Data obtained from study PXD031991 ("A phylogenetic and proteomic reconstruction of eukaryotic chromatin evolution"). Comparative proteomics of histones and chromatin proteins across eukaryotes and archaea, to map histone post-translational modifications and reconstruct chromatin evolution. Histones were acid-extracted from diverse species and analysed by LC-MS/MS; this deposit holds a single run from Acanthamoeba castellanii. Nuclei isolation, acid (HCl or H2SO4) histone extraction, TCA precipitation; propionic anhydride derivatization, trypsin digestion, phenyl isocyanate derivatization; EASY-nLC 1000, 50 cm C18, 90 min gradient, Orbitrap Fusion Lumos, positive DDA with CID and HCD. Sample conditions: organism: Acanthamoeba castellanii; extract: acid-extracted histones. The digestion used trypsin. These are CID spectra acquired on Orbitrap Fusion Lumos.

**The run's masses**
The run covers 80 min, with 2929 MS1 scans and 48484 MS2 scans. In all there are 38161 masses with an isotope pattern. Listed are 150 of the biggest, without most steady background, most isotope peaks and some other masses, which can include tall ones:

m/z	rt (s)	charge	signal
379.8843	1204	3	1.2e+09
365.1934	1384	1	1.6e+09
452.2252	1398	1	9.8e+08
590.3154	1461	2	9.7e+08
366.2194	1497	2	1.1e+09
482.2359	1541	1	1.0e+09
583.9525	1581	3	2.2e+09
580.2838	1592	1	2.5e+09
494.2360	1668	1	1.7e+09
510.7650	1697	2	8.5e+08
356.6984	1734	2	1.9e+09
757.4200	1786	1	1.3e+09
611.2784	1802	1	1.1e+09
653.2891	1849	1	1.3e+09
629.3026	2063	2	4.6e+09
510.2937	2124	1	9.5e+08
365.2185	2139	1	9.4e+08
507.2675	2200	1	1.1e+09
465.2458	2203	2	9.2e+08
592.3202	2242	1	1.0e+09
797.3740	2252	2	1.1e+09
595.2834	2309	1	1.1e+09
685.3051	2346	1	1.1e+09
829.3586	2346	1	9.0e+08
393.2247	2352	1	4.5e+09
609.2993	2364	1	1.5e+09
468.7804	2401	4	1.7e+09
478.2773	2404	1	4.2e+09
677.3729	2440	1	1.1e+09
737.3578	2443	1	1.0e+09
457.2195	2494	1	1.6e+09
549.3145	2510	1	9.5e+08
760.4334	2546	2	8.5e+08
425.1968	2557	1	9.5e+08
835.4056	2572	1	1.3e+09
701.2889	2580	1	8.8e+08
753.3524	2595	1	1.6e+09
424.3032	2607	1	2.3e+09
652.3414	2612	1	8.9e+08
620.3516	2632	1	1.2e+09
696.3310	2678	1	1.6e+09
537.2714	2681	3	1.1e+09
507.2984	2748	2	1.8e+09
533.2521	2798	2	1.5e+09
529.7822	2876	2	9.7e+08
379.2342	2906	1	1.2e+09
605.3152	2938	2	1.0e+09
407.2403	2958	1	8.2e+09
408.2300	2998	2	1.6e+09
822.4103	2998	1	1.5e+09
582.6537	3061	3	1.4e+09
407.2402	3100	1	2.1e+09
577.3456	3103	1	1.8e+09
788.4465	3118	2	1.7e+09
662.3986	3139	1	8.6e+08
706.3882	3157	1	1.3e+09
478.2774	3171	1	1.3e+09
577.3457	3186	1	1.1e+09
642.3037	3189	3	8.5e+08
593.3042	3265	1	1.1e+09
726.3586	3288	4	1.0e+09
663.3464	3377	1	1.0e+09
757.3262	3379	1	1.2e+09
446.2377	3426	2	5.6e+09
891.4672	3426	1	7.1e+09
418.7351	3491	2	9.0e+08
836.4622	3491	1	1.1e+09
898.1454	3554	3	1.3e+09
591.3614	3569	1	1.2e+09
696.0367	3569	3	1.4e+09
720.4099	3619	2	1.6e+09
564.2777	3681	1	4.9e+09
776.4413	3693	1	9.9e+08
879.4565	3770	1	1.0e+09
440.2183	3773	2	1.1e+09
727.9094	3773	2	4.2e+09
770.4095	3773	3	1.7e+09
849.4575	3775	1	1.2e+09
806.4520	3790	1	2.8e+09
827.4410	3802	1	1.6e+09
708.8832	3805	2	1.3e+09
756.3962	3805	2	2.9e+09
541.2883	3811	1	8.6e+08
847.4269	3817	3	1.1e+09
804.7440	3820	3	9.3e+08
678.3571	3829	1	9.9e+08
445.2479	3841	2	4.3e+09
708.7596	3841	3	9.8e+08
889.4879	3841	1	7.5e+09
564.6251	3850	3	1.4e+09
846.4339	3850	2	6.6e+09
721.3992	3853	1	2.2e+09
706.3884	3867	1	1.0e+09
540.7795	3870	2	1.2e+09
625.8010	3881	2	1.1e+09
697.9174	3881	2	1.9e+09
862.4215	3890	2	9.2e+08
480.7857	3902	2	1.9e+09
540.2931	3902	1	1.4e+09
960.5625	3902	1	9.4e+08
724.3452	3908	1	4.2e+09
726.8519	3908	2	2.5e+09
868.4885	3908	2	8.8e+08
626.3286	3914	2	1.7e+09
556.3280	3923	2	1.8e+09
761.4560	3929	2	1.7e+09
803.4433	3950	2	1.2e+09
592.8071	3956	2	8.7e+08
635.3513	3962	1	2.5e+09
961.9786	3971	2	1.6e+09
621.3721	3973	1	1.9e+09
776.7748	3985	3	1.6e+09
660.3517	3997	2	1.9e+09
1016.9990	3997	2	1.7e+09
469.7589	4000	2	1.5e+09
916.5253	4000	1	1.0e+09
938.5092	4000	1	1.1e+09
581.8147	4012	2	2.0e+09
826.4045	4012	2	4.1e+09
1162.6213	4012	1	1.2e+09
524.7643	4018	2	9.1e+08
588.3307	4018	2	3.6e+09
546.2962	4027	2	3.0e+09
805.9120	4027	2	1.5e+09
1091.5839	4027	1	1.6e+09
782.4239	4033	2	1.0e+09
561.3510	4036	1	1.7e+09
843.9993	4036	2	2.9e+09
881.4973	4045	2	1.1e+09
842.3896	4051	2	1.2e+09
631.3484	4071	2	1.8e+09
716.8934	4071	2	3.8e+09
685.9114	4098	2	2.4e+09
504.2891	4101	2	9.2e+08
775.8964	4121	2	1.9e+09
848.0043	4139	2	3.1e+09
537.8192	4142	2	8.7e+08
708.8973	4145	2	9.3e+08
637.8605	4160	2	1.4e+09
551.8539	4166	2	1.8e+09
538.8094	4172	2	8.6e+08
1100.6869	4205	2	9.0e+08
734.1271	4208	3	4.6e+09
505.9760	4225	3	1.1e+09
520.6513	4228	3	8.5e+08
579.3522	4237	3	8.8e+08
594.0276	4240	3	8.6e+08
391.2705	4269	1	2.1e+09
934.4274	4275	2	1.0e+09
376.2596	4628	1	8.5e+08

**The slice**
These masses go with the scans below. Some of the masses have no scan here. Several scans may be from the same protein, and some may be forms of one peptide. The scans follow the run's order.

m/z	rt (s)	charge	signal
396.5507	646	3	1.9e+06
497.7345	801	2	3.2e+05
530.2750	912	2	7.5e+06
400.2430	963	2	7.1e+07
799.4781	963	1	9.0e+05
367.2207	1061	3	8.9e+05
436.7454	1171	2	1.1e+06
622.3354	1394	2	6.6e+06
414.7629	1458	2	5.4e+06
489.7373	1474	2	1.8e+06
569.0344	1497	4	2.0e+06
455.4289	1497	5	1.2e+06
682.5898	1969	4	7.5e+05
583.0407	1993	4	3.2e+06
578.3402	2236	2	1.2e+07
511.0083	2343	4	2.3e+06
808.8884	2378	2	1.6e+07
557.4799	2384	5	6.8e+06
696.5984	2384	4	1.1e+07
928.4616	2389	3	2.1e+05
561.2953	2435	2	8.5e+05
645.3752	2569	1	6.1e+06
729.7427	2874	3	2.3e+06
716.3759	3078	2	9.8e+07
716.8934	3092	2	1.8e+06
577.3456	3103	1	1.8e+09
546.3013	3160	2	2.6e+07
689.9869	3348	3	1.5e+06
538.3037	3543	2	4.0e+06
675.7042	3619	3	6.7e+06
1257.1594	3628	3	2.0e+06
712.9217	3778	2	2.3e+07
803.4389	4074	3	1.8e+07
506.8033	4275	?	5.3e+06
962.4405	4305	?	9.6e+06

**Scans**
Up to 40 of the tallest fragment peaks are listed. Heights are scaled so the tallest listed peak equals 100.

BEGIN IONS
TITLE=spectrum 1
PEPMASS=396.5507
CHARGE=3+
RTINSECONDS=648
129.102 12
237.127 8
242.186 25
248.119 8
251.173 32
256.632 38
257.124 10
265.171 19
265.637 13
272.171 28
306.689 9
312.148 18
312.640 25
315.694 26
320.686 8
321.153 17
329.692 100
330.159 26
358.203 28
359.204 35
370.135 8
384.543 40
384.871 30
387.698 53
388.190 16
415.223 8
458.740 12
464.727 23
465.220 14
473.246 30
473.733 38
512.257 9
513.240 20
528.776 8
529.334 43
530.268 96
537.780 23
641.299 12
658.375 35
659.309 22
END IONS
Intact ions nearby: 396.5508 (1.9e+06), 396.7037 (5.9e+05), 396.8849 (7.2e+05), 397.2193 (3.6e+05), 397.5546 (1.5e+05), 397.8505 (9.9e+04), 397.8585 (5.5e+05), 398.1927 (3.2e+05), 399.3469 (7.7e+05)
Likeliest peptide: LKTSVEGNSPR
Confidence: confident
From: Uncharacterized protein (NVIE_014250, A0A060HK41, Nitrososphaera viennensis)
Assigned peaks: y4++ = 237.13 | b2 = 242.19 | y5-H2O++ = 256.63 | y5-NH3++ = 257.12 | b5++ = 265.17 | y5++ = 265.64 | y2 = 272.17 | b6-H2O++ = 320.69 | y6-H2O++ = 321.15 | b6++ = 329.69 | y6++ = 330.16 | b7++ = 358.20 | y3 = 359.20 | b8++ = 415.22 | b9++ = 458.74 | y9-H2O++ = 464.73 | y9-NH3++ = 465.22 | y4 = 473.25 | y9++ = 473.73 | y5-H2O = 512.26 | y5-NH3 = 513.24 | y10-H2O++ = 528.78 | b5 = 529.33 | y5 = 530.27 | y10++ = 537.78 | y6-H2O = 641.30 | b6 = 658.38 | y6 = 659.31

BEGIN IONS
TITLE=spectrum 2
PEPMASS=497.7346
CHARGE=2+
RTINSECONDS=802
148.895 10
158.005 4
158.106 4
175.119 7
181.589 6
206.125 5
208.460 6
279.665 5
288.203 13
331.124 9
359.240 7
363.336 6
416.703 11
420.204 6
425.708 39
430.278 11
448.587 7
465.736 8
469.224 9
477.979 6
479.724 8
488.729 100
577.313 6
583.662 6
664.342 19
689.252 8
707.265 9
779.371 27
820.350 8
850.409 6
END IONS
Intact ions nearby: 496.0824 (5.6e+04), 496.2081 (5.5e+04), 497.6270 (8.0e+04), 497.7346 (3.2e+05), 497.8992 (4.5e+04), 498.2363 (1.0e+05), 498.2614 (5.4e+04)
Likeliest peptide: GSADSM(ox)AALR
Confidence: confident
From: Uncharacterized protein (NVIE_014250, A0A060HK41, Nitrososphaera viennensis)
Assigned peaks: y1 = 175.12 | y2 = 288.20 | b4 = 331.12 | y3 = 359.24 | y8-H2O++ = 416.70 | y8++ = 425.71 | y4 = 430.28 | prec-CH4SO++ = 465.74 | y9++ = 469.22 | prec-H2O++ = 488.73 | y5 = 577.31 | y6 = 664.34 | b8-H2O = 689.25 | b8 = 707.27 | y7 = 779.37 | b9 = 820.35 | y8 = 850.41

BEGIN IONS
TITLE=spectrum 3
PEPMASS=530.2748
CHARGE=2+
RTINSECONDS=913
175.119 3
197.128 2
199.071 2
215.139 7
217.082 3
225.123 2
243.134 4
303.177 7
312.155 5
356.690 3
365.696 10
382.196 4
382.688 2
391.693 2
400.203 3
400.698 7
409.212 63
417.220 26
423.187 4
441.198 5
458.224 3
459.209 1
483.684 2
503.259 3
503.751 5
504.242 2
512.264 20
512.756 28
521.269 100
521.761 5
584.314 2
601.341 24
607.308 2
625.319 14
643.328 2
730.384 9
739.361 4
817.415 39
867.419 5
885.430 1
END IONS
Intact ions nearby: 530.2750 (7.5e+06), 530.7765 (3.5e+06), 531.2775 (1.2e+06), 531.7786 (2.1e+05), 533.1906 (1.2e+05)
Likeliest peptide: EISEK(prop)NQR
Confidence: fairly confident
From: Uncharacterized protein (NVIE_014250, A0A060HK41, Nitrososphaera viennensis)
Assigned peaks: y1 = 175.12 | int SE-H2O = 199.07 | a2 = 215.14 | int SE = 217.08 | b2-H2O = 225.12 | b2 = 243.13 | y2 = 303.18 | b3-H2O = 312.16 | y5-H2O++ = 356.69 | y5++ = 365.70 | y6-H2O++ = 400.20 | y6-NH3++ = 400.70 | y6++ = 409.21 | y3 = 417.22 | b4-H2O = 441.20 | b4 = 459.21 | prec-H2O++ = 521.27 | prec-NH3++ = 521.76 | y4-NH3 = 584.31 | y4 = 601.34 | b5-H2O = 625.32 | b5 = 643.33 | y5 = 730.38 | b6-H2O = 739.36 | y6 = 817.42 | b7-H2O = 867.42 | b7 = 885.43

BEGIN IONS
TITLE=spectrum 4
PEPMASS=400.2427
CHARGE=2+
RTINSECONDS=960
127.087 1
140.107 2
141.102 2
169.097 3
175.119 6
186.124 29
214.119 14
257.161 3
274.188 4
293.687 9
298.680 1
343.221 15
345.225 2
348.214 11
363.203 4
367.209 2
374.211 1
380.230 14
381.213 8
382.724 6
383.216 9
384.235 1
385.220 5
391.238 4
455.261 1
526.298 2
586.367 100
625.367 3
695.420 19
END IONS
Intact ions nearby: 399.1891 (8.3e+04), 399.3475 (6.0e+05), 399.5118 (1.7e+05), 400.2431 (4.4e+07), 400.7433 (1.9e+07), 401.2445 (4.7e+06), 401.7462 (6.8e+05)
Likeliest peptide: NVK(prop)GAVR
Confidence: fairly confident
From: Small ribosomal subunit protein eS28 (rps28e, A0A060HNZ5, Nitrososphaera viennensis)
Assigned peaks: y1 = 175.12 | a2 = 186.12 | b2 = 214.12 | y2-NH3 = 257.16 | y2 = 274.19 | y5++ = 293.69 | y6++ = 343.22 | y3 = 345.23 | b3-H2O = 380.23 | b3-NH3 = 381.21 | y4-H2O = 384.24 | y4-NH3 = 385.22 | prec-H2O++ = 391.24 | b4 = 455.26 | b5 = 526.30 | y5 = 586.37 | b6 = 625.37

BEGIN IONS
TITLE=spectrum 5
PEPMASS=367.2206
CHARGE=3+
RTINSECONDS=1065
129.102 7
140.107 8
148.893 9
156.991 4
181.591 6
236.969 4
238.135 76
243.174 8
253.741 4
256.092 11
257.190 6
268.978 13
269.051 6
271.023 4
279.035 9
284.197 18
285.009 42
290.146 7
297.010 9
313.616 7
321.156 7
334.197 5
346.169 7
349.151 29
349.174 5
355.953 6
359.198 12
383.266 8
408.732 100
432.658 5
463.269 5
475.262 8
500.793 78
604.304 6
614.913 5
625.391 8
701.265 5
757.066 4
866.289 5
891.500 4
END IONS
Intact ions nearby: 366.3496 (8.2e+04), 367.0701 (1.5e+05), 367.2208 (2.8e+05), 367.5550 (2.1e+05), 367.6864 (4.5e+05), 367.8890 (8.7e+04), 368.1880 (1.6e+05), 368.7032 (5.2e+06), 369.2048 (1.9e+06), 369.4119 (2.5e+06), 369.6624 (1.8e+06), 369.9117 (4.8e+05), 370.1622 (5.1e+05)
Likeliest peptide: VK(prop)VLEGKDR
Confidence: fairly confident
From: Small ribosomal subunit protein eS28 (rps28e, A0A060HNZ5, Nitrososphaera viennensis)
Assigned peaks: y4++ = 238.14 | b2 = 284.20 | y2 = 290.15 | y8+++ = 334.20 | y6++ = 359.20 | b3 = 383.27 | y7++ = 408.73 | b8++ = 463.27 | y4 = 475.26 | y8++ = 500.79 | y5 = 604.30 | b5 = 625.39

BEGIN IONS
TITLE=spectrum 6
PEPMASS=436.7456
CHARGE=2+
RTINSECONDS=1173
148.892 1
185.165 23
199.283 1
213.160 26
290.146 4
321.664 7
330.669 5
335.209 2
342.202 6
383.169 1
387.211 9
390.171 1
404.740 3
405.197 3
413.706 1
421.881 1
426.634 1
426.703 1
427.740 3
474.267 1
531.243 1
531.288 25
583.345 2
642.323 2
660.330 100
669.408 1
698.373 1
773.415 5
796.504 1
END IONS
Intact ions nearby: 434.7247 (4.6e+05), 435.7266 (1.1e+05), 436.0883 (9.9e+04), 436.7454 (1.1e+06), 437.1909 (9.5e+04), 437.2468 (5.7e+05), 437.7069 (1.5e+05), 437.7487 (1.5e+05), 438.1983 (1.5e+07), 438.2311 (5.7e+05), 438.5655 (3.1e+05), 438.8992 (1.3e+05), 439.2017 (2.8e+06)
Likeliest peptide: VLEGK(prop)DR
Confidence: fairly confident
From: Small ribosomal subunit protein eS28 (rps28e, A0A060HNZ5, Nitrososphaera viennensis)
Assigned peaks: a2 = 185.17 | b2 = 213.16 | y2 = 290.15 | y5-H2O++ = 321.66 | y5++ = 330.67 | b3 = 342.20 | y6++ = 387.21 | prec-H2O++ = 427.74 | y3 = 474.27 | y4 = 531.29 | b5 = 583.35 | y5-H2O = 642.32 | y5 = 660.33 | b6 = 698.37 | y6 = 773.42

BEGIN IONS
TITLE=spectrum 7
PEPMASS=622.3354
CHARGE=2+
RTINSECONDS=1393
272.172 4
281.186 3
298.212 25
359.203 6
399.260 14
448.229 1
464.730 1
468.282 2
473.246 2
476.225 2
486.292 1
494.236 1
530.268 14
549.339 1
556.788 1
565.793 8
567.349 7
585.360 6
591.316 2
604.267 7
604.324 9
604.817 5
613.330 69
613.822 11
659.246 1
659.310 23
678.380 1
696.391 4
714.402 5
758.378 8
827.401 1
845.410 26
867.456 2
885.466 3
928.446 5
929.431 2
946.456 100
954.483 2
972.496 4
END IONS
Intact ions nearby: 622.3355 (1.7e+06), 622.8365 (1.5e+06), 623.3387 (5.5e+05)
Against scan 1, the neutral mass is about 56.03 Da heavier. Shared peaks include scan 1's y2, y3, y4, y5 and y6. Moved by the same mass, divided by the ion's charge: scan 1's b2 to 298.21, b5 to 585.36, b6 to 714.40, y10++ to 565.79.
Likeliest peptide: LK(prop)TSVEGNSPR
Confidence: fairly confident
From: Uncharacterized protein (NVIE_014250, A0A060HK41, Nitrososphaera viennensis)
Assigned peaks: y2 = 272.17 | b2-NH3 = 281.19 | b2 = 298.21 | y3 = 359.20 | b3 = 399.26 | y9-H2O++ = 464.73 | b4-H2O = 468.28 | y4 = 473.25 | b4 = 486.29 | y5 = 530.27 | y10-H2O++ = 556.79 | y10++ = 565.79 | b5-H2O = 567.35 | b5 = 585.36 | prec-H2O++ = 613.33 | prec-NH3++ = 613.82 | y6 = 659.31 | b6-H2O = 696.39 | b6 = 714.40 | y7 = 758.38 | y8-H2O = 827.40 | y8 = 845.41 | b8-H2O = 867.46 | b8 = 885.47 | y9-H2O = 928.45 | y9-NH3 = 929.43 | y9 = 946.46 | b9-H2O = 954.48 | b9 = 972.50

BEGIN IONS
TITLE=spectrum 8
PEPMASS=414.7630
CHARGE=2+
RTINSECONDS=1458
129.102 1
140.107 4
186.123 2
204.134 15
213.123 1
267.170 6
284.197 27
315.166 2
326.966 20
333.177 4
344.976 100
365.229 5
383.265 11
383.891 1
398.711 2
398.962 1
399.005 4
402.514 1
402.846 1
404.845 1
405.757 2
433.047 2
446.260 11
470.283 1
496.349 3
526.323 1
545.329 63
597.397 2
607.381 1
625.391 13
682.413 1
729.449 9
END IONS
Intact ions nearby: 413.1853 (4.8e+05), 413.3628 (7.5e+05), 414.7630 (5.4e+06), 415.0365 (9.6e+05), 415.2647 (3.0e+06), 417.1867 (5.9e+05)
Against scan 5, this peptide measures about 271.13 Da lighter. The peaks in common include that scan's b2, b3 and b5. Moved by the same mass, divided by the ion's charge: that scan's y4 to 204.13 (y2 here), y5 to 333.18 (y3 here), y8++ to 365.23 (y6++ here).
Likeliest peptide: VK(prop)VLEGK
Confidence: fairly confident
From: Small ribosomal subunit protein eS28 (rps28e, A0A060HNZ5, Nitrososphaera viennensis)
Assigned peaks: y1-H2O = 129.10 | y2-H2O = 186.12 | y2 = 204.13 | b2-NH3 = 267.17 | b2 = 284.20 | y3-H2O = 315.17 | y3 = 333.18 | y6++ = 365.23 | b3 = 383.27 | prec-H2O++ = 405.76 | y4 = 446.26 | b4 = 496.35 | int K(prop)VLE = 526.32 | y5 = 545.33 | a5 = 597.40 | b5-H2O = 607.38 | b5 = 625.39 | b6 = 682.41 | y6 = 729.45

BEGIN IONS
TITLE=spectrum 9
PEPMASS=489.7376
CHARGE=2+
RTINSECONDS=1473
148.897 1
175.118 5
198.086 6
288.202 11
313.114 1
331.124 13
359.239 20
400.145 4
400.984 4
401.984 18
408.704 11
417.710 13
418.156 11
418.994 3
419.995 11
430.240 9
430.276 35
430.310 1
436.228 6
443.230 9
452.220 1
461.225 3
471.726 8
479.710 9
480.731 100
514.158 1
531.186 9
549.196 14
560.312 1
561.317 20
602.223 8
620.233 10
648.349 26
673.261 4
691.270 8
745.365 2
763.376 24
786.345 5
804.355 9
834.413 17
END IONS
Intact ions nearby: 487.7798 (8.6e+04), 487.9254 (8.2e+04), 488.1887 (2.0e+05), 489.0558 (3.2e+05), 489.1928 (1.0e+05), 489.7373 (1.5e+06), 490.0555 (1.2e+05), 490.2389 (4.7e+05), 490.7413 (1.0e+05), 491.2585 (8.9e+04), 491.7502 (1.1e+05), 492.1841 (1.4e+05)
Against scan 2, the neutral mass is about 15.99 Da lighter. Recurring here: scan 2's b4, y1, y2, y3 and y4. Shifted by that mass: that scan's b8 to 691.27, b9 to 804.36, y5 to 561.32, y6 to 648.35, y7 to 763.38.
Likeliest peptide: GSADSMAALR
Confidence: confident
From: Uncharacterized protein (NVIE_014250, A0A060HK41, Nitrososphaera viennensis)
Assigned peaks: y1 = 175.12 | b3-H2O = 198.09 | y2 = 288.20 | b4-H2O = 313.11 | b4 = 331.12 | y3 = 359.24 | b5-H2O = 400.15 | y8-H2O++ = 408.70 | y8++ = 417.71 | b5 = 418.16 | y4 = 430.28 | y9-H2O++ = 452.22 | y9++ = 461.23 | prec-H2O++ = 480.73 | b6-H2O = 531.19 | b6 = 549.20 | y5 = 561.32 | b7-H2O = 602.22 | b7 = 620.23 | y6 = 648.35 | b8-H2O = 673.26 | b8 = 691.27 | y7-H2O = 745.37 | y7 = 763.38 | b9-H2O = 786.35 | b9 = 804.36 | y8 = 834.41

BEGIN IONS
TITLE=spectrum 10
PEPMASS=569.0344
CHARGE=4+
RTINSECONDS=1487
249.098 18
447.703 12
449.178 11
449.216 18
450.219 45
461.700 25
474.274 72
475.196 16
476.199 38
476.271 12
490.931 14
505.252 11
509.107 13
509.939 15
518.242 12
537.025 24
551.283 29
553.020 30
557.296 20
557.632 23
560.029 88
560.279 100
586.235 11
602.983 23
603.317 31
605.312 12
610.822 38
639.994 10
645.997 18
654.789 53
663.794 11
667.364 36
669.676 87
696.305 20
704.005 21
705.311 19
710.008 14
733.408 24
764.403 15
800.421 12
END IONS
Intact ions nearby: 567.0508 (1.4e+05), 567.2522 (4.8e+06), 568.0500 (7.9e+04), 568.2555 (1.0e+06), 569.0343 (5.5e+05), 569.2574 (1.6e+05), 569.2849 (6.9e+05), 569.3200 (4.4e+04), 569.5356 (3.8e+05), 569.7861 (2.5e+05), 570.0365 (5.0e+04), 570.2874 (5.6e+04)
Likeliest peptide: EHAEHAAGHLSADTIKEISEK
Confidence: confident
From: Uncharacterized protein (NVIE_014250, A0A060HK41, Nitrososphaera viennensis)
Assigned peaks: b2-H2O = 249.10 | b4-H2O = 449.18 | b9-H2O++ = 461.70 | y8++ = 474.27 | y4 = 476.27 | y13+++ = 490.93 | y14+++ = 509.94 | b10-H2O++ = 518.24 | y16+++ = 557.30 | y16+++ 13C = 557.63 | b5-H2O = 586.24 | y17+++ = 602.98 | y17+++ 13C = 603.32 | y5 = 605.31 | y11++ = 610.82 | y18+++ = 646.00 | b13-H2O++ = 654.79 | b13++ = 663.79 | y12++ = 667.36 | y19+++ = 669.68 | b14-H2O++ = 705.31 | y6 = 733.41 | y14++ = 764.40

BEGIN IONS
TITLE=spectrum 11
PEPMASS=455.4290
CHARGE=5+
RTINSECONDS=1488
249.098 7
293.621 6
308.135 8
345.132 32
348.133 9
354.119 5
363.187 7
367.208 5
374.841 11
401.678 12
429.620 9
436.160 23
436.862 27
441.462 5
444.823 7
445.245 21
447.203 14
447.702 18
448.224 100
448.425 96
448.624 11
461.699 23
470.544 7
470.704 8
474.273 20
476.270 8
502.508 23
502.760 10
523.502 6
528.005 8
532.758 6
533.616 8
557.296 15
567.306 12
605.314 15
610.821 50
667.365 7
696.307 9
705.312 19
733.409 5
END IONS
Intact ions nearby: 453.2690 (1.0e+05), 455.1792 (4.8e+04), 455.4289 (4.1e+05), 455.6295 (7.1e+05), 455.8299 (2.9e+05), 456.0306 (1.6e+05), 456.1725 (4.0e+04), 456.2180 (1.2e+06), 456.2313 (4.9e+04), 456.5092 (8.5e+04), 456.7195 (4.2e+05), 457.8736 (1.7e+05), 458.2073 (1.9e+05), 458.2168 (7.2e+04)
Same neutral mass as scan 10, in a different charge state and at about the same time. Shared peaks include that scan's y4, y5, y6, y8++, y11++, y12++ and y16+++.
Likeliest peptide: EHAEHAAGHLSADTIKEISEK
Confidence: confident
From: Uncharacterized protein (NVIE_014250, A0A060HK41, Nitrososphaera viennensis)
Assigned peaks: b2-H2O = 249.10 | b5-H2O++ = 293.62 | y3 = 363.19 | y6++ = 367.21 | y20^5 = 429.62 | y12+++ = 445.25 | b9-H2O++ = 461.70 | b9++ = 470.70 | y8++ = 474.27 | y4 = 476.27 | y15+++ = 533.62 | y16+++ = 557.30 | y10++ = 567.31 | y5 = 605.31 | y11++ = 610.82 | y12++ = 667.37 | b14-H2O++ = 705.31 | y6 = 733.41

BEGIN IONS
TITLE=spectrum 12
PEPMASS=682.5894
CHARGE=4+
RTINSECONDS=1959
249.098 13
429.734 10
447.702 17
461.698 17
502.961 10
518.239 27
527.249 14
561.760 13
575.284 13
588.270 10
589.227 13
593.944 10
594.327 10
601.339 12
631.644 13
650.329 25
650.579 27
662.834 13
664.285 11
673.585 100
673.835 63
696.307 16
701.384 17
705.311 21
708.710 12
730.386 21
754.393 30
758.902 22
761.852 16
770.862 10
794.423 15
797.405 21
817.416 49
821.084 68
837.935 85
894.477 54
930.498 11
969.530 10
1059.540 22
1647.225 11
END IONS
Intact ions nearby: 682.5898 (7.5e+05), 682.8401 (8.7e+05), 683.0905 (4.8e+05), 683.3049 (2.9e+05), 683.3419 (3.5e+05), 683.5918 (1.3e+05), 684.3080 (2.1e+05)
Compared with scan 3, the neutral mass is about 1667.79 Da heavier. Recurring here: that scan's y4, y5 and y6.
Likeliest peptide: EHAEHAAGHLSADTIKEISEK(prop)NQR
Confidence: fairly confident
From: Uncharacterized protein (NVIE_014250, A0A060HK41, Nitrososphaera viennensis)
Assigned peaks: b2-H2O = 249.10 | b9-H2O++ = 461.70 | b10-H2O++ = 518.24 | b10++ = 527.25 | b11-H2O++ = 561.76 | y9++ = 594.33 | y4 = 601.34 | y23++++ = 650.33 | y23++++ 13C = 650.58 | y11++ = 701.38 | b14-H2O++ = 705.31 | y19+++ = 708.71 | y5 = 730.39 | y20+++ = 754.39 | y12++ = 758.90 | b15-H2O++ = 761.85 | b15++ = 770.86 | y13++ = 794.42 | y21+++ = 797.41 | y6 = 817.42 | y22+++ = 821.08 | y14++ = 837.94 | y15++ = 894.48 | y7 = 930.50 | y8 = 1059.54

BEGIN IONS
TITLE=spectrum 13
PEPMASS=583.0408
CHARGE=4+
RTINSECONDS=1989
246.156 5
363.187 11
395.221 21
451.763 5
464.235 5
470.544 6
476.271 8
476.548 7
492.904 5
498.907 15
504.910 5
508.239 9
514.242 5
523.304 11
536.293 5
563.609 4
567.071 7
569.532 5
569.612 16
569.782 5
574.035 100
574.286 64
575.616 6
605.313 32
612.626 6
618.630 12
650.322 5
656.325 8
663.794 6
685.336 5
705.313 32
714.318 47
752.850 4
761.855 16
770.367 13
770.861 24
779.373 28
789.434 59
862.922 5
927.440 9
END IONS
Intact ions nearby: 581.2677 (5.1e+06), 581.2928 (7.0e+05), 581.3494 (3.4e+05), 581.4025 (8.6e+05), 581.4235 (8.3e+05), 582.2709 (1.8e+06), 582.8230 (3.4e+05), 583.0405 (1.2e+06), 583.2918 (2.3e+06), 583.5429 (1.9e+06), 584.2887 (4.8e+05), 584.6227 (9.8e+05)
Likeliest peptide: EHAEHAAGHLSADTIK(prop)EISEK
Confidence: tentative
From: Uncharacterized protein (NVIE_014250, A0A060HK41, Nitrososphaera viennensis), if the peptide is right
Assigned peaks: y3 = 363.19 | y6++ = 395.22 | y7++ = 451.76 | y4 = 476.27 | b14+++ = 476.55 | b15+++ = 514.24 | b16+++ = 575.62 | y5 = 605.31 | b17+++ = 618.63 | b18+++ = 656.33 | b13++ = 663.79 | b19+++ = 685.34 | b14-H2O++ = 705.31 | b14++ = 714.32 | b15-H2O++ = 761.86 | b15++ = 770.86 | y6 = 789.43 | b16++ = 862.92 | b17++ = 927.44

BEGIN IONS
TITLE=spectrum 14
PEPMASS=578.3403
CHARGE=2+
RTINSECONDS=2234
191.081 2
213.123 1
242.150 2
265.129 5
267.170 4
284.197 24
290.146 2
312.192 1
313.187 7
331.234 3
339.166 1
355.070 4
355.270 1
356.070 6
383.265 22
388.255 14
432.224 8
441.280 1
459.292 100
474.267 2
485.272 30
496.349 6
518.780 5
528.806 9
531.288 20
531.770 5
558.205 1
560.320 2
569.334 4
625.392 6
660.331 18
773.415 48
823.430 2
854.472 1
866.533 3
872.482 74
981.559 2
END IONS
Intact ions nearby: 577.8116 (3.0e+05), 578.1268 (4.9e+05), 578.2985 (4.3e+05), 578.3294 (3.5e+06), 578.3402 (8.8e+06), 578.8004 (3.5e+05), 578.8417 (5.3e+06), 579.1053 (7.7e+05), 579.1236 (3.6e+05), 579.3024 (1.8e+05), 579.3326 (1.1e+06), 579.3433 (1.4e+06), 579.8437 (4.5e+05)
Compared with scan 5, the neutral mass is about 56.03 Da heavier. The peaks in common include that scan's b2, b3, b5 and y2. Moved by the same mass, divided by the ion's charge: that scan's y4 to 531.29, y5 to 660.33, y8++ to 528.81.
Likeliest peptide: VK(prop)VLEGK(prop)DR
Confidence: fairly confident
From: Small ribosomal subunit protein eS28 (rps28e, A0A060HNZ5, Nitrososphaera viennensis)
Assigned peaks: int GK(prop) = 242.15 | b2-NH3 = 267.17 | b2 = 284.20 | y2 = 290.15 | a3 = 355.27 | b3 = 383.27 | y3 = 474.27 | b4 = 496.35 | y8++ = 528.81 | y4 = 531.29 | prec-H2O++ = 569.33 | b5 = 625.39 | y5 = 660.33 | y6 = 773.42 | y7-H2O = 854.47 | b7 = 866.53 | y7 = 872.48 | b8 = 981.56

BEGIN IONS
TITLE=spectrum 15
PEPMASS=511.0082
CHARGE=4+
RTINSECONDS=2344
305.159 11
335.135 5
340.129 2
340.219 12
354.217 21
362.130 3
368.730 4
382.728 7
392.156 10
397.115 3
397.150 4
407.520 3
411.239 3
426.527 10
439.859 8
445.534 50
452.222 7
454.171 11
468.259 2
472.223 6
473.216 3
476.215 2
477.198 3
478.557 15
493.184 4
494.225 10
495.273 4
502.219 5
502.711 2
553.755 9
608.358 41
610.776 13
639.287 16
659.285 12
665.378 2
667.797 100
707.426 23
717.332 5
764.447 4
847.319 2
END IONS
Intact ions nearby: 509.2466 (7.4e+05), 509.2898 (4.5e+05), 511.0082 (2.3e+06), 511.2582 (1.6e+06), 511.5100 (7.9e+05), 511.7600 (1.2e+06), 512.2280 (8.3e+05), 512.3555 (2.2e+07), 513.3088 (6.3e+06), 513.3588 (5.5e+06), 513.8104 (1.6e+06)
Likeliest peptide: IHLMLVGGNYM(ox)GNHELAR
Confidence: fairly confident
From: Uncharacterized protein (NVIE_014250, A0A060HK41, Nitrososphaera viennensis)
Assigned peaks: int GNY = 335.14 | b6++ = 354.22 | b7++ = 382.73 | int GGNY = 392.16 | y10+++ = 407.52 | b8++ = 411.24 | y11+++ = 426.53 | y12+++ = 445.53 | b9++ = 468.26 | y8++ = 472.22 | y13+++ = 478.56 | b4 = 495.27 | y9++ = 553.76 | b5 = 608.36 | y10++ = 610.78 | y11++ = 639.29 | y12-NH3++ = 659.29 | y12++ = 667.80 | b6 = 707.43 | y13++ = 717.33 | b7 = 764.45

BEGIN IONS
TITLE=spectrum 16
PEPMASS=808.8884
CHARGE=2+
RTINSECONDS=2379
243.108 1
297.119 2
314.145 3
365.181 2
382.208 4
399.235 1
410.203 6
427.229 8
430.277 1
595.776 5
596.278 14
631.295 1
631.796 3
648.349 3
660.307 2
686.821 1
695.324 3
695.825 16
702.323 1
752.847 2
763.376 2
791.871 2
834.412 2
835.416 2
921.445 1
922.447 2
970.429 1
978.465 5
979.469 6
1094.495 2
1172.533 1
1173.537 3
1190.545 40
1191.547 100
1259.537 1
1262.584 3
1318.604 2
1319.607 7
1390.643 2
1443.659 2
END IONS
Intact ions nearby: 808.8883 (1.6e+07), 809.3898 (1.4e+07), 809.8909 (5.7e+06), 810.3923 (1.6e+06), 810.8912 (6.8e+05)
Relative to scan 9, this peptide measures about 638.30 Da heavier. The peaks in common include scan 9's y4, y6, y7 and y8.
Likeliest peptide: LNAGAPDGSADSMAALR
Confidence: confident
From: Uncharacterized protein (NVIE_014250, A0A060HK41, Nitrososphaera viennensis)
Assigned peaks: int NAG = 243.11 | int NAGA = 314.15 | a5 = 399.24 | b5-NH3 = 410.20 | b5 = 427.23 | y4 = 430.28 | y12++ = 595.78 | y13++ = 631.30 | y6 = 648.35 | y15++ = 695.32 | y7 = 763.38 | y8 = 834.41 | y9 = 921.45 | y10 = 978.47 | y10 13C = 979.47 | y12-H2O = 1172.53 | y12 = 1190.55 | y14 = 1318.60

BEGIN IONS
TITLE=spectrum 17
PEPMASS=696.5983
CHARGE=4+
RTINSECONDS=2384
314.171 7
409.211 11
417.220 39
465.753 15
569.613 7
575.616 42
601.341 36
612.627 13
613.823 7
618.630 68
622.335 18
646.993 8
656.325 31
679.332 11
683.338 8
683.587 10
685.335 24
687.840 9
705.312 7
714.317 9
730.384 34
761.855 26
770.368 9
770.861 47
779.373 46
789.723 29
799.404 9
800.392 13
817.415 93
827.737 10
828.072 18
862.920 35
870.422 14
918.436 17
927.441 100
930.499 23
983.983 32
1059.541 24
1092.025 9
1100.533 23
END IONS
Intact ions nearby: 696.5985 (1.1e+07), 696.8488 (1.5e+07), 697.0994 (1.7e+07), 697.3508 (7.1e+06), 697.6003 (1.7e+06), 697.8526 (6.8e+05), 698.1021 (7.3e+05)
Likeliest peptide: EHAEHAAGHLSADTIK(prop)EISEK(prop)NQR
Confidence: tentative
From: Uncharacterized protein (NVIE_014250, A0A060HK41, Nitrososphaera viennensis), if the peptide is right
Assigned peaks: int K(prop)E = 314.17 | y6++ = 409.21 | y3 = 417.22 | y7++ = 465.75 | b16+++ = 575.62 | y4 = 601.34 | y9-NH3++ = 613.82 | b17+++ = 618.63 | y9++ = 622.34 | b18+++ = 656.33 | b19+++ = 685.34 | b14-H2O++ = 705.31 | b14++ = 714.32 | y5 = 730.38 | b15-H2O++ = 761.86 | b15++ = 770.86 | b21+++ = 789.72 | y6-H2O = 799.40 | y6-NH3 = 800.39 | y6 = 817.42 | b22+++ = 827.74 | b22+++ 13C = 828.07 | b16++ = 862.92 | b23+++ = 870.42 | b17-H2O++ = 918.44 | b17++ = 927.44 | y7 = 930.50 | b18++ = 983.98 | y8 = 1059.54 | b20++ = 1092.03

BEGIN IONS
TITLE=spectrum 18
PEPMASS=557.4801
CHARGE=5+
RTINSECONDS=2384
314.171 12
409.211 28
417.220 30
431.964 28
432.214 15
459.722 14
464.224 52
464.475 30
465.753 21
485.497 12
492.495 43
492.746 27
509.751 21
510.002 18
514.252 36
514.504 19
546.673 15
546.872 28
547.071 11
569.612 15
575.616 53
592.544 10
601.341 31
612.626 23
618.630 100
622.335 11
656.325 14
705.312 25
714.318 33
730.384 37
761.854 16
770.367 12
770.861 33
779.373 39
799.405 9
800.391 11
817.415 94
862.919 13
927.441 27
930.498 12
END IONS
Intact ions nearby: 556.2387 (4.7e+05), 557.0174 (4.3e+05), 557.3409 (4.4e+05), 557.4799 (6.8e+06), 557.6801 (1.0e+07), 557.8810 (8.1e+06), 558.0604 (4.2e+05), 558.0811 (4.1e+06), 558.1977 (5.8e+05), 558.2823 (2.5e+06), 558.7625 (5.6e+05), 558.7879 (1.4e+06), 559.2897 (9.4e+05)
Likeliest peptide: EHAEHAAGHLSADTIK(prop)EISEK(prop)NQR
Confidence: tentative
From: Uncharacterized protein (NVIE_014250, A0A060HK41, Nitrososphaera viennensis), if the peptide is right
Assigned peaks: int K(prop)E = 314.17 | y6++ = 409.21 | y3 = 417.22 | y7++ = 465.75 | b16+++ = 575.62 | y4 = 601.34 | b17+++ = 618.63 | y9++ = 622.34 | b18+++ = 656.33 | b14-H2O++ = 705.31 | b14++ = 714.32 | y5 = 730.38 | b15-H2O++ = 761.85 | b15++ = 770.86 | y6-H2O = 799.41 | y6-NH3 = 800.39 | y6 = 817.42 | b16++ = 862.92 | b17++ = 927.44 | y7 = 930.50

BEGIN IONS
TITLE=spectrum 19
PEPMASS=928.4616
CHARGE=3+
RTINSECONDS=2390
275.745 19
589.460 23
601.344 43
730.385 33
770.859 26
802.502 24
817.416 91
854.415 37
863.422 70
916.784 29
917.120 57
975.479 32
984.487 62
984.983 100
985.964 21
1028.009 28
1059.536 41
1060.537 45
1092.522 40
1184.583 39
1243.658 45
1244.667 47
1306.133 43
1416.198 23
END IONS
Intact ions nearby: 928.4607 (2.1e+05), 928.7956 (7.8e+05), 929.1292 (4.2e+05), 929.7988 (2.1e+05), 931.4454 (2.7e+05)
Likeliest peptide: EHAEHAAGHLSADTIK(prop)EISEK(prop)NQR
Confidence: tentative
From: Uncharacterized protein (NVIE_014250, A0A060HK41, Nitrososphaera viennensis), if the peptide is right
Assigned peaks: y4 = 601.34 | y5 = 730.39 | b15++ = 770.86 | y6 = 817.42 | b16-NH3++ = 854.42 | b18-NH3++ = 975.48 | y8 = 1059.54 | y8 13C = 1060.54 | y9 = 1243.66 | y9 13C = 1244.67

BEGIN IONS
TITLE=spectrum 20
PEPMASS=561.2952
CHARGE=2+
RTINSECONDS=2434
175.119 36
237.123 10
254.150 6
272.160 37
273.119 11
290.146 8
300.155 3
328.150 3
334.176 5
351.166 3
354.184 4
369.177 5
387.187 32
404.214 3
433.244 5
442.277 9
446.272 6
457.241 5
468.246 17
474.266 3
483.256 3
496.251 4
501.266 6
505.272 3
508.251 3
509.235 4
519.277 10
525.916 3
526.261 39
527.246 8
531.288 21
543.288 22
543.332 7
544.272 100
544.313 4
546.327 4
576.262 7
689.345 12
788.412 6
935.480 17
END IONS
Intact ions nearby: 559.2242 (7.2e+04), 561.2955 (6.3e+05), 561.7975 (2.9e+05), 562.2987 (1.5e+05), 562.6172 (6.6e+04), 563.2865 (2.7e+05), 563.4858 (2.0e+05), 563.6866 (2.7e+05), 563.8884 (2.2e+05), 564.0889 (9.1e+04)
Likeliest peptide: SVFVLDEQGK
Confidence: leaning
From: Alkyl hydroperoxide reductase (NVIE_013750, A0A060HG58, Nitrososphaera viennensis), if the peptide is right
Assigned peaks: b3 = 334.18 | b4 = 433.24 | y8++ = 468.25 | b5 = 546.33 | y5 = 576.26 | y6 = 689.35 | y7 = 788.41 | y8 = 935.48

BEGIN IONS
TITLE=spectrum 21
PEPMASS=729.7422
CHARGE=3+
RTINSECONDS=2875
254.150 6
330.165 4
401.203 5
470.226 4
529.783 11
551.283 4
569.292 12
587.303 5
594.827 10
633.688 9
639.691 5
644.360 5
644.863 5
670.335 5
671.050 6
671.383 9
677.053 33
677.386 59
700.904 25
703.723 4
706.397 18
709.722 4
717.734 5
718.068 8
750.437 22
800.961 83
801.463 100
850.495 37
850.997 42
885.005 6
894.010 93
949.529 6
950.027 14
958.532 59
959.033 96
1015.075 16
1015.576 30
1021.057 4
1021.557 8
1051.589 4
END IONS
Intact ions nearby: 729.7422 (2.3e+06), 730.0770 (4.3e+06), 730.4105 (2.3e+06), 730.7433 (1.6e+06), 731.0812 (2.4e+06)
Likeliest peptide: ASLESVTVIVHGK(prop)VHENLAK
Confidence: tentative
Could also be: ASLESVTVIVHGKVHENLAK(prop), doubtful
Same sequence; the site is what is uncertain.
From: Uncharacterized protein (NVIE_014250, A0A060HK41, Nitrososphaera viennensis), if the peptide is right
Assigned peaks (best match): b3-H2O = 254.15 | int SLE = 330.17 | b4 = 401.20 | b5-H2O = 470.23 | b6-H2O = 569.29 | b6 = 587.30 | y10++ = 594.83 | y11++ = 644.36 | y11++ 13C = 644.86 | b7-H2O = 670.34 | y18+++ = 677.05 | y18+++ 13C = 677.39 | y12++ = 700.90 | y13++ = 750.44 | y14++ = 800.96 | y14++ 13C = 801.46 | y15++ = 850.50 | y15++ 13C = 851.00 | y16-H2O++ = 885.01 | y16++ = 894.01 | y17-H2O++ = 949.53 | y17-NH3++ = 950.03 | y17++ = 958.53 | y17++ 13C = 959.03 | y18++ = 1015.08 | y18++ 13C = 1015.58 | b19++ = 1021.06 | b19++ 13C = 1021.56 | y9 = 1051.59

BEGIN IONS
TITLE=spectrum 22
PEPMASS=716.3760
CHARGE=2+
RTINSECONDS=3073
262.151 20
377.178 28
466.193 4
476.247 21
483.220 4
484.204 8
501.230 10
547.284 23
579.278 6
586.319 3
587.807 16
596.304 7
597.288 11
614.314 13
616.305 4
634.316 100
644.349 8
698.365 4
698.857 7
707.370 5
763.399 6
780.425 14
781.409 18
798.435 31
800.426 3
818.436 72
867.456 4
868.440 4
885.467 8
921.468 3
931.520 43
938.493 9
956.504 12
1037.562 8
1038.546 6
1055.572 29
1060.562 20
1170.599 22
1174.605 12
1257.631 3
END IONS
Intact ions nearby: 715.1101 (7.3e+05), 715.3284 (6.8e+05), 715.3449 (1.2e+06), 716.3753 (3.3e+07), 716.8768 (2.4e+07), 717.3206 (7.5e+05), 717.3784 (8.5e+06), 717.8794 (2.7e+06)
Likeliest peptide: SGLNELK(prop)SAVDSR
Confidence: fairly confident
From: Uncharacterized protein (NVIE_014250, A0A060HK41, Nitrososphaera viennensis)
Assigned peaks: y2 = 262.15 | y3 = 377.18 | y4 = 476.25 | b5-H2O = 483.22 | b5-NH3 = 484.20 | b5 = 501.23 | y5 = 547.28 | a6 = 586.32 | y10++ = 587.81 | b6-H2O = 596.30 | b6-NH3 = 597.29 | b6 = 614.31 | y6-H2O = 616.31 | y6 = 634.32 | y11++ = 644.35 | prec-H2O++ = 707.37 | b7-H2O = 780.43 | b7-NH3 = 781.41 | b7 = 798.44 | y7-H2O = 800.43 | y7 = 818.44 | b8-H2O = 867.46 | b8-NH3 = 868.44 | b8 = 885.47 | y8 = 931.52 | b9-H2O = 938.49 | b9 = 956.50 | b10-H2O = 1037.56 | b10-NH3 = 1038.55 | b10 = 1055.57 | y9 = 1060.56 | b11 = 1170.60 | y10 = 1174.61 | b12 = 1257.63

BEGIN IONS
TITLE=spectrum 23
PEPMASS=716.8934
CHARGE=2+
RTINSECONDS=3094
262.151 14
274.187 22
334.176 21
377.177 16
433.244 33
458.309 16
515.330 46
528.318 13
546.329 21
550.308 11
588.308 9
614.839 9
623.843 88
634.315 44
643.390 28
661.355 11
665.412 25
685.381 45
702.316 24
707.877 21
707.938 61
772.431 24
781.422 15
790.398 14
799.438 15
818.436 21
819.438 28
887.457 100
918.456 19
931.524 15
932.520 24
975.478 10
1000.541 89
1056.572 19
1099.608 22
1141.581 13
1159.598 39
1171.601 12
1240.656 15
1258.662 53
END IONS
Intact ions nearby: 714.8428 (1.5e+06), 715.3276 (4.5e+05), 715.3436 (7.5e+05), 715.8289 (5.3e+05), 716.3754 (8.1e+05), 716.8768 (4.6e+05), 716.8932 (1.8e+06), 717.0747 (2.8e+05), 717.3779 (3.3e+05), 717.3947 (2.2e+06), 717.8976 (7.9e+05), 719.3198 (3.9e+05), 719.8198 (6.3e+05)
Likeliest peptide: SVFVLDEQGK(prop)VR
Confidence: fairly confident
From: Alkyl hydroperoxide reductase (NVIE_013750, A0A060HG58, Nitrososphaera viennensis)
Assigned peaks: y2 = 274.19 | b3 = 334.18 | b4 = 433.24 | y3 = 458.31 | y4 = 515.33 | b5-H2O = 528.32 | b5 = 546.33 | y9++ = 550.31 | y10-H2O++ = 614.84 | y10++ = 623.84 | y5 = 643.39 | b6 = 661.36 | y6 = 772.43 | b7 = 790.40 | y7 = 887.46 | b8 = 918.46 | b9 = 975.48 | y8 = 1000.54 | y9 = 1099.61 | b10-H2O = 1141.58 | b10 = 1159.60 | b11-H2O = 1240.66 | b11 = 1258.66

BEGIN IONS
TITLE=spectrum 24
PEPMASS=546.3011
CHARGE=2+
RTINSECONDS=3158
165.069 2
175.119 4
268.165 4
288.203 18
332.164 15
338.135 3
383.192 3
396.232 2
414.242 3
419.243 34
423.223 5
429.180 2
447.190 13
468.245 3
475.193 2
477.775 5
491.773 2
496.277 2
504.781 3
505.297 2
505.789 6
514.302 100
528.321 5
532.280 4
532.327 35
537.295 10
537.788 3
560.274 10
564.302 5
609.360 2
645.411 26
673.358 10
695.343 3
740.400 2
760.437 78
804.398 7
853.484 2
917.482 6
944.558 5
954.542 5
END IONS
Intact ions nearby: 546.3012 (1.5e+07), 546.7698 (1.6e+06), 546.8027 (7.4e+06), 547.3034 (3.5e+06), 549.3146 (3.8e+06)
Likeliest peptide: M(ox)K(prop)DILMLR
Confidence: fairly confident
From: Small ribosomal subunit protein eS28 (rps28e, A0A060HNZ5, Nitrososphaera viennensis)
Assigned peaks: y1 = 175.12 | b2-CH4SO = 268.17 | y2 = 288.20 | b2 = 332.16 | b3-CH4SO = 383.19 | y3 = 419.24 | b3-H2O = 429.18 | b3 = 447.19 | b4-CH4SO = 496.28 | prec-CH4SO++ = 514.30 | a4 = 532.28 | y4 = 532.33 | prec-H2O++ = 537.30 | prec-NH3++ = 537.79 | b4 = 560.27 | b5-CH4SO = 609.36 | y5 = 645.41 | b5 = 673.36 | b6-CH4SO = 740.40 | y6 = 760.44 | b6 = 804.40 | b7-CH4SO = 853.48 | b7 = 917.48 | y7 = 944.56

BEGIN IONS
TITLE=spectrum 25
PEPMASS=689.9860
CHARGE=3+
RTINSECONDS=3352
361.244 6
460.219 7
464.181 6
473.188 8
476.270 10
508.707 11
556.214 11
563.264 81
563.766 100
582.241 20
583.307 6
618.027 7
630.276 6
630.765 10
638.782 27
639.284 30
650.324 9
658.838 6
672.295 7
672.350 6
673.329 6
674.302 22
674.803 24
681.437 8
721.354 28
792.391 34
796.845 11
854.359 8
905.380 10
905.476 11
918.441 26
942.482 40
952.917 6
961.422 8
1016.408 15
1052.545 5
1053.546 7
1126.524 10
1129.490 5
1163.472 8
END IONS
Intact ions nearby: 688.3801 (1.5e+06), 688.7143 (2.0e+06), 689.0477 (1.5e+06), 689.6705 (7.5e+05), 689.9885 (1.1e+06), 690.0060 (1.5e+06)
Likeliest peptide: HNFSGDESAAFLANMDTLK
Confidence: fairly confident
From: Uncharacterized protein (NVIE_014250, A0A060HK41, Nitrososphaera viennensis)
Assigned peaks: y3 = 361.24 | b9-H2O++ = 464.18 | b9++ = 473.19 | y4 = 476.27 | b10++ = 508.71 | b11++ = 582.24 | b12++ = 638.78 | b12++ 13C = 639.28 | b13++ = 674.30 | b13++ 13C = 674.80 | y6 = 721.35 | y7 = 792.39 | b15++ = 796.85 | b16++ = 854.36 | y8 = 905.48 | b18-NH3++ = 952.92 | b18++ = 961.42 | b10 = 1016.41 | y9 = 1052.55 | b11 = 1163.47

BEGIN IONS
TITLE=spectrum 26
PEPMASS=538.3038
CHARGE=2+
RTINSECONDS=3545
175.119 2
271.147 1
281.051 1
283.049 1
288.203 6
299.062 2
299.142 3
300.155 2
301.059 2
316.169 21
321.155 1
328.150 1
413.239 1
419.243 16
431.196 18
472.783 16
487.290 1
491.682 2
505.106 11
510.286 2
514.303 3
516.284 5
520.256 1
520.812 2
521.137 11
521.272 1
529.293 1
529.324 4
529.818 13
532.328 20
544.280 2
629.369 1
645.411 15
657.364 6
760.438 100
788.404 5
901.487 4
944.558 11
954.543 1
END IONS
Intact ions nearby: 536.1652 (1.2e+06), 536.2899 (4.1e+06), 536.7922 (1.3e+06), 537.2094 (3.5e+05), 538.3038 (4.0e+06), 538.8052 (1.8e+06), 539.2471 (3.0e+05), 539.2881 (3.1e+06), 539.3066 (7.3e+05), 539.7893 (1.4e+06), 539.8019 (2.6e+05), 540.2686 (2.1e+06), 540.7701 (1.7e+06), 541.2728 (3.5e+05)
Against scan 24, the neutral mass is about 15.99 Da lighter. Shared peaks include scan 24's y1, y2, y3, y4, y5, y6 and y7. Moved by the same mass: scan 24's b2 to 316.17, b3 to 431.20, b4 to 544.28, b5 to 657.36, b6 to 788.40.
Likeliest peptide: MK(prop)DILMLR
Confidence: fairly confident
From: Small ribosomal subunit protein eS28 (rps28e, A0A060HNZ5, Nitrososphaera viennensis)
Assigned peaks: y1 = 175.12 | y2 = 288.20 | b2-NH3 = 299.14 | int K(prop)D = 300.16 | b2 = 316.17 | int K(prop)DI = 413.24 | y3 = 419.24 | b3 = 431.20 | y7++ = 472.78 | a4 = 516.28 | prec-H2O++ = 529.29 | y4 = 532.33 | b4 = 544.28 | a5 = 629.37 | y5 = 645.41 | b5 = 657.36 | y6 = 760.44 | b6 = 788.40 | b7 = 901.49 | y7 = 944.56

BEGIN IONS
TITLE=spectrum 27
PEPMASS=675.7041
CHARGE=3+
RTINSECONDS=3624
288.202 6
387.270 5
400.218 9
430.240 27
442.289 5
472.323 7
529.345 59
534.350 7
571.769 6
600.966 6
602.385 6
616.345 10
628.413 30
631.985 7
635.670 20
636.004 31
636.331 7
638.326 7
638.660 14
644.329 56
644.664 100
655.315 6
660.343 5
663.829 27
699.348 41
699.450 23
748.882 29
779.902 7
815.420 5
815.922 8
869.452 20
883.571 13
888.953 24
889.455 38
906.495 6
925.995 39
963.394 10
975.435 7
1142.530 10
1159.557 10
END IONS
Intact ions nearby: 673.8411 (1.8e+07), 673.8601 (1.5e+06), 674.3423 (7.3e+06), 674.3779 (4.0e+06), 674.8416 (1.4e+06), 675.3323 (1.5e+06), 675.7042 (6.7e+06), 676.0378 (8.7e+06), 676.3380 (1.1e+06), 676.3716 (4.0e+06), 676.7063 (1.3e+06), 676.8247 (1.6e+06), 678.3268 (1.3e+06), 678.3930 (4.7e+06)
Likeliest peptide: QVQDALSILGEDGAALVIGR
Confidence: tentative
Could also be: RKPSAAEEAEAAWRLLAR, doubtful
More than one sequence is compatible with the scan.
From: Uncharacterized protein (NVIE_010140, A0A060HIT7, Nitrososphaera viennensis), if the peptide is right
Assigned peaks (best match): y6 = 628.41 | b6-NH3 = 638.33 | y7 = 699.45

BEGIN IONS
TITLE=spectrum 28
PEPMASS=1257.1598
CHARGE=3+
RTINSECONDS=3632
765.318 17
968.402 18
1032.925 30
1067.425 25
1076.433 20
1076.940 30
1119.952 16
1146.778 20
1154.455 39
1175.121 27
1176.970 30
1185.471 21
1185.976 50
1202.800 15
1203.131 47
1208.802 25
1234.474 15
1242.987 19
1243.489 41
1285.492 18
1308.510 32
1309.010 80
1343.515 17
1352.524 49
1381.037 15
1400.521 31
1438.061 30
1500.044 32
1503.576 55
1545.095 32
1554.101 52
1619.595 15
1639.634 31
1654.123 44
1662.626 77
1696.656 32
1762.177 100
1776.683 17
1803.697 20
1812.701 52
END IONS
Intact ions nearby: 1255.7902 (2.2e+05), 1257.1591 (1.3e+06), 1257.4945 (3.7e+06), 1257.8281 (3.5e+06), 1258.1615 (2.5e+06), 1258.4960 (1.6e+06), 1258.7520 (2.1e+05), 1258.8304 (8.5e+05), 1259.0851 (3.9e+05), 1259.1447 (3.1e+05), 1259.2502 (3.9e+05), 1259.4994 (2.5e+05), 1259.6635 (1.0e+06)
Likeliest peptide: AFDLPLDGHAAESHDDDEESSMDMSGNMTGNNMTQ
Confidence: fairly confident
From: Uncharacterized protein (NVIE_014250, A0A060HK41, Nitrososphaera viennensis)
Assigned peaks: y7 = 765.32 | b18++ = 968.40 | b19++ = 1032.93 | y10 = 1067.43 | b20++ = 1076.43 | b20++ 13C = 1076.94 | b21++ = 1119.95 | y11 = 1154.46 | b22++ = 1185.47 | b22++ 13C = 1185.98 | b23++ = 1242.99 | b23++ 13C = 1243.49 | y12 = 1285.49 | b24++ = 1308.51 | b24++ 13C = 1309.01 | y13 = 1400.52 | b29-NH3++ = 1545.10 | b34-NH3++ = 1803.70

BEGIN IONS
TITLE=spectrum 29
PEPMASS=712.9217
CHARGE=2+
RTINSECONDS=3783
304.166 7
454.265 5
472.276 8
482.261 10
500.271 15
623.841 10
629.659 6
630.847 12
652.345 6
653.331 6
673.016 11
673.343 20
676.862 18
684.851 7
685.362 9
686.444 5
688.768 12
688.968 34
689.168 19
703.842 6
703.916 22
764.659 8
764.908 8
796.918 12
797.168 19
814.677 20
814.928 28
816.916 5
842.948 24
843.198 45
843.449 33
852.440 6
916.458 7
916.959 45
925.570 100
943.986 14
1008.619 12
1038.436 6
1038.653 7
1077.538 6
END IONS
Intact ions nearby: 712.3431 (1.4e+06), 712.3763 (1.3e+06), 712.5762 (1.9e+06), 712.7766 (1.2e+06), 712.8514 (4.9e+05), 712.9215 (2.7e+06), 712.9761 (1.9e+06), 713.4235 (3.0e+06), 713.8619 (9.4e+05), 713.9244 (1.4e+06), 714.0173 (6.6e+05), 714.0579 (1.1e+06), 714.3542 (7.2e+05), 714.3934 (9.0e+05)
Likeliest peptide: LGTDLPAALEK(prop)LK
Confidence: doubtful
Could also be: LGTDLPAALEKLK(prop), doubtful
Same sequence; the site is what is uncertain.
From: Uncharacterized protein (NVIE_014250, A0A060HK41, Nitrososphaera viennensis), if the peptide is right
Assigned peaks (best match): a5 = 472.28 | b5-H2O = 482.26 | b5 = 500.27 | y5 = 686.44 | prec-H2O++ = 703.92 | y8 = 925.57 | y9 = 1038.65

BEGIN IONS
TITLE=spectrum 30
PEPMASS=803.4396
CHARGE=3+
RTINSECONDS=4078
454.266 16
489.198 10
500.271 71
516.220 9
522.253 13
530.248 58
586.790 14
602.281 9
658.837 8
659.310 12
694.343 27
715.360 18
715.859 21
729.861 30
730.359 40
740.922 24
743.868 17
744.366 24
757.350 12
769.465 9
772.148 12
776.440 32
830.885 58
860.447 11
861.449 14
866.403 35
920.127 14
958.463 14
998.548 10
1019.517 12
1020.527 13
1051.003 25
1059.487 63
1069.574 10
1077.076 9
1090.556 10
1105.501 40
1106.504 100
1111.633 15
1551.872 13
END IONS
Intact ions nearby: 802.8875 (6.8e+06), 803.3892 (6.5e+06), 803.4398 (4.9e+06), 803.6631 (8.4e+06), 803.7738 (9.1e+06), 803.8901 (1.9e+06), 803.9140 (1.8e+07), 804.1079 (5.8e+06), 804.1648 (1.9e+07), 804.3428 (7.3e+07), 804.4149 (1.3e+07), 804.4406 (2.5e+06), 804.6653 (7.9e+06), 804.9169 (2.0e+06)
Likeliest peptide: none found

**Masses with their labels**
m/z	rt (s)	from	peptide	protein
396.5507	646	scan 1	LKTSVEGNSPR	Uncharacterized protein (A0A060HK41)
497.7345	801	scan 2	GSADSM(ox)AALR	Uncharacterized protein (A0A060HK41)
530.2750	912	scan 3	EISEK(prop)NQR	Uncharacterized protein (A0A060HK41)
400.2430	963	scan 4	NVK(prop)GAVR	rps28e
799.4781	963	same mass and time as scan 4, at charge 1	NVK(prop)GAVR	rps28e
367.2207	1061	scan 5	VK(prop)VLEGKDR	rps28e
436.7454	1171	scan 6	VLEGK(prop)DR	rps28e
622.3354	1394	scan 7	LK(prop)TSVEGNSPR	Uncharacterized protein (A0A060HK41)
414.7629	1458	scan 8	VK(prop)VLEGK	rps28e
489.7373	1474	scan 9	GSADSMAALR	Uncharacterized protein (A0A060HK41)
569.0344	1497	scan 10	EHAEHAAGHLSADTIKEISEK	Uncharacterized protein (A0A060HK41)
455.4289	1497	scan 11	EHAEHAAGHLSADTIKEISEK	Uncharacterized protein (A0A060HK41)
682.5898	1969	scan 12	EHAEHAAGHLSADTIKEISEK(prop)NQR	Uncharacterized protein (A0A060HK41)
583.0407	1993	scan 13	EHAEHAAGHLSADTIK(prop)EISEK (only a guess)	Uncharacterized protein (A0A060HK41), if the peptide is right
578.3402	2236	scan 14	VK(prop)VLEGK(prop)DR	rps28e
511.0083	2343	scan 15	IHLMLVGGNYM(ox)GNHELAR	Uncharacterized protein (A0A060HK41)
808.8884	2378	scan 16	LNAGAPDGSADSMAALR	Uncharacterized protein (A0A060HK41)
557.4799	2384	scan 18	EHAEHAAGHLSADTIK(prop)EISEK(prop)NQR (only a guess)	Uncharacterized protein (A0A060HK41), if the peptide is right
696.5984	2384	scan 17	EHAEHAAGHLSADTIK(prop)EISEK(prop)NQR (only a guess)	Uncharacterized protein (A0A060HK41), if the peptide is right
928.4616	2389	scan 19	EHAEHAAGHLSADTIK(prop)EISEK(prop)NQR (only a guess)	Uncharacterized protein (A0A060HK41), if the peptide is right
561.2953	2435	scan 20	SVFVLDEQGK (uncertain)	Alkyl hydroperoxide reductase (A0A060HG58), if the peptide is right
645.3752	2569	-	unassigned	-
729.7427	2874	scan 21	ASLESVTVIVHGK(prop)VHENLAK (only a guess)	Uncharacterized protein (A0A060HK41), if the peptide is right
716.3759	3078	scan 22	SGLNELK(prop)SAVDSR	Uncharacterized protein (A0A060HK41)
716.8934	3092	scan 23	SVFVLDEQGK(prop)VR	Alkyl hydroperoxide reductase (A0A060HG58)
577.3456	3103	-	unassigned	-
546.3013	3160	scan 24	M(ox)K(prop)DILMLR	rps28e
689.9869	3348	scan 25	HNFSGDESAAFLANMDTLK	Uncharacterized protein (A0A060HK41)
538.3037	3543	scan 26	MK(prop)DILMLR	rps28e
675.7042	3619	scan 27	QVQDALSILGEDGAALVIGR (uncertain)	Uncharacterized protein (A0A060HIT7), if the peptide is right
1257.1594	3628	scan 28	AFDLPLDGHAAESHDDDEESSMDMSGNMTGNNMTQ	Uncharacterized protein (A0A060HK41)
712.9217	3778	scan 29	LGTDLPAALEK(prop)LK (only a guess)	Uncharacterized protein (A0A060HK41), if the peptide is right
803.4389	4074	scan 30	unassigned	-
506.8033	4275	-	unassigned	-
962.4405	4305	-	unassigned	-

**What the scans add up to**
- Scans 1, 2, 3, 7, 9, 10, 11, 12, 15, 16, 22, 25 and 28: 10 peptides of Uncharacterized protein (NVIE_014250, A0A060HK41, Nitrososphaera viennensis). These scans cover residues 32-92, 104-114, 217-246 and 267-301 of its 301 residues. Scans 13, 17, 18, 19, 21 and 29 may belong here too.
- Scans 4, 5, 6, 8, 14, 24 and 26: 5 peptides of Small ribosomal subunit protein eS28 (rps28e, A0A060HNZ5, Nitrososphaera viennensis). These scans cover residues 33-41 and 48-62 of its 72 residues.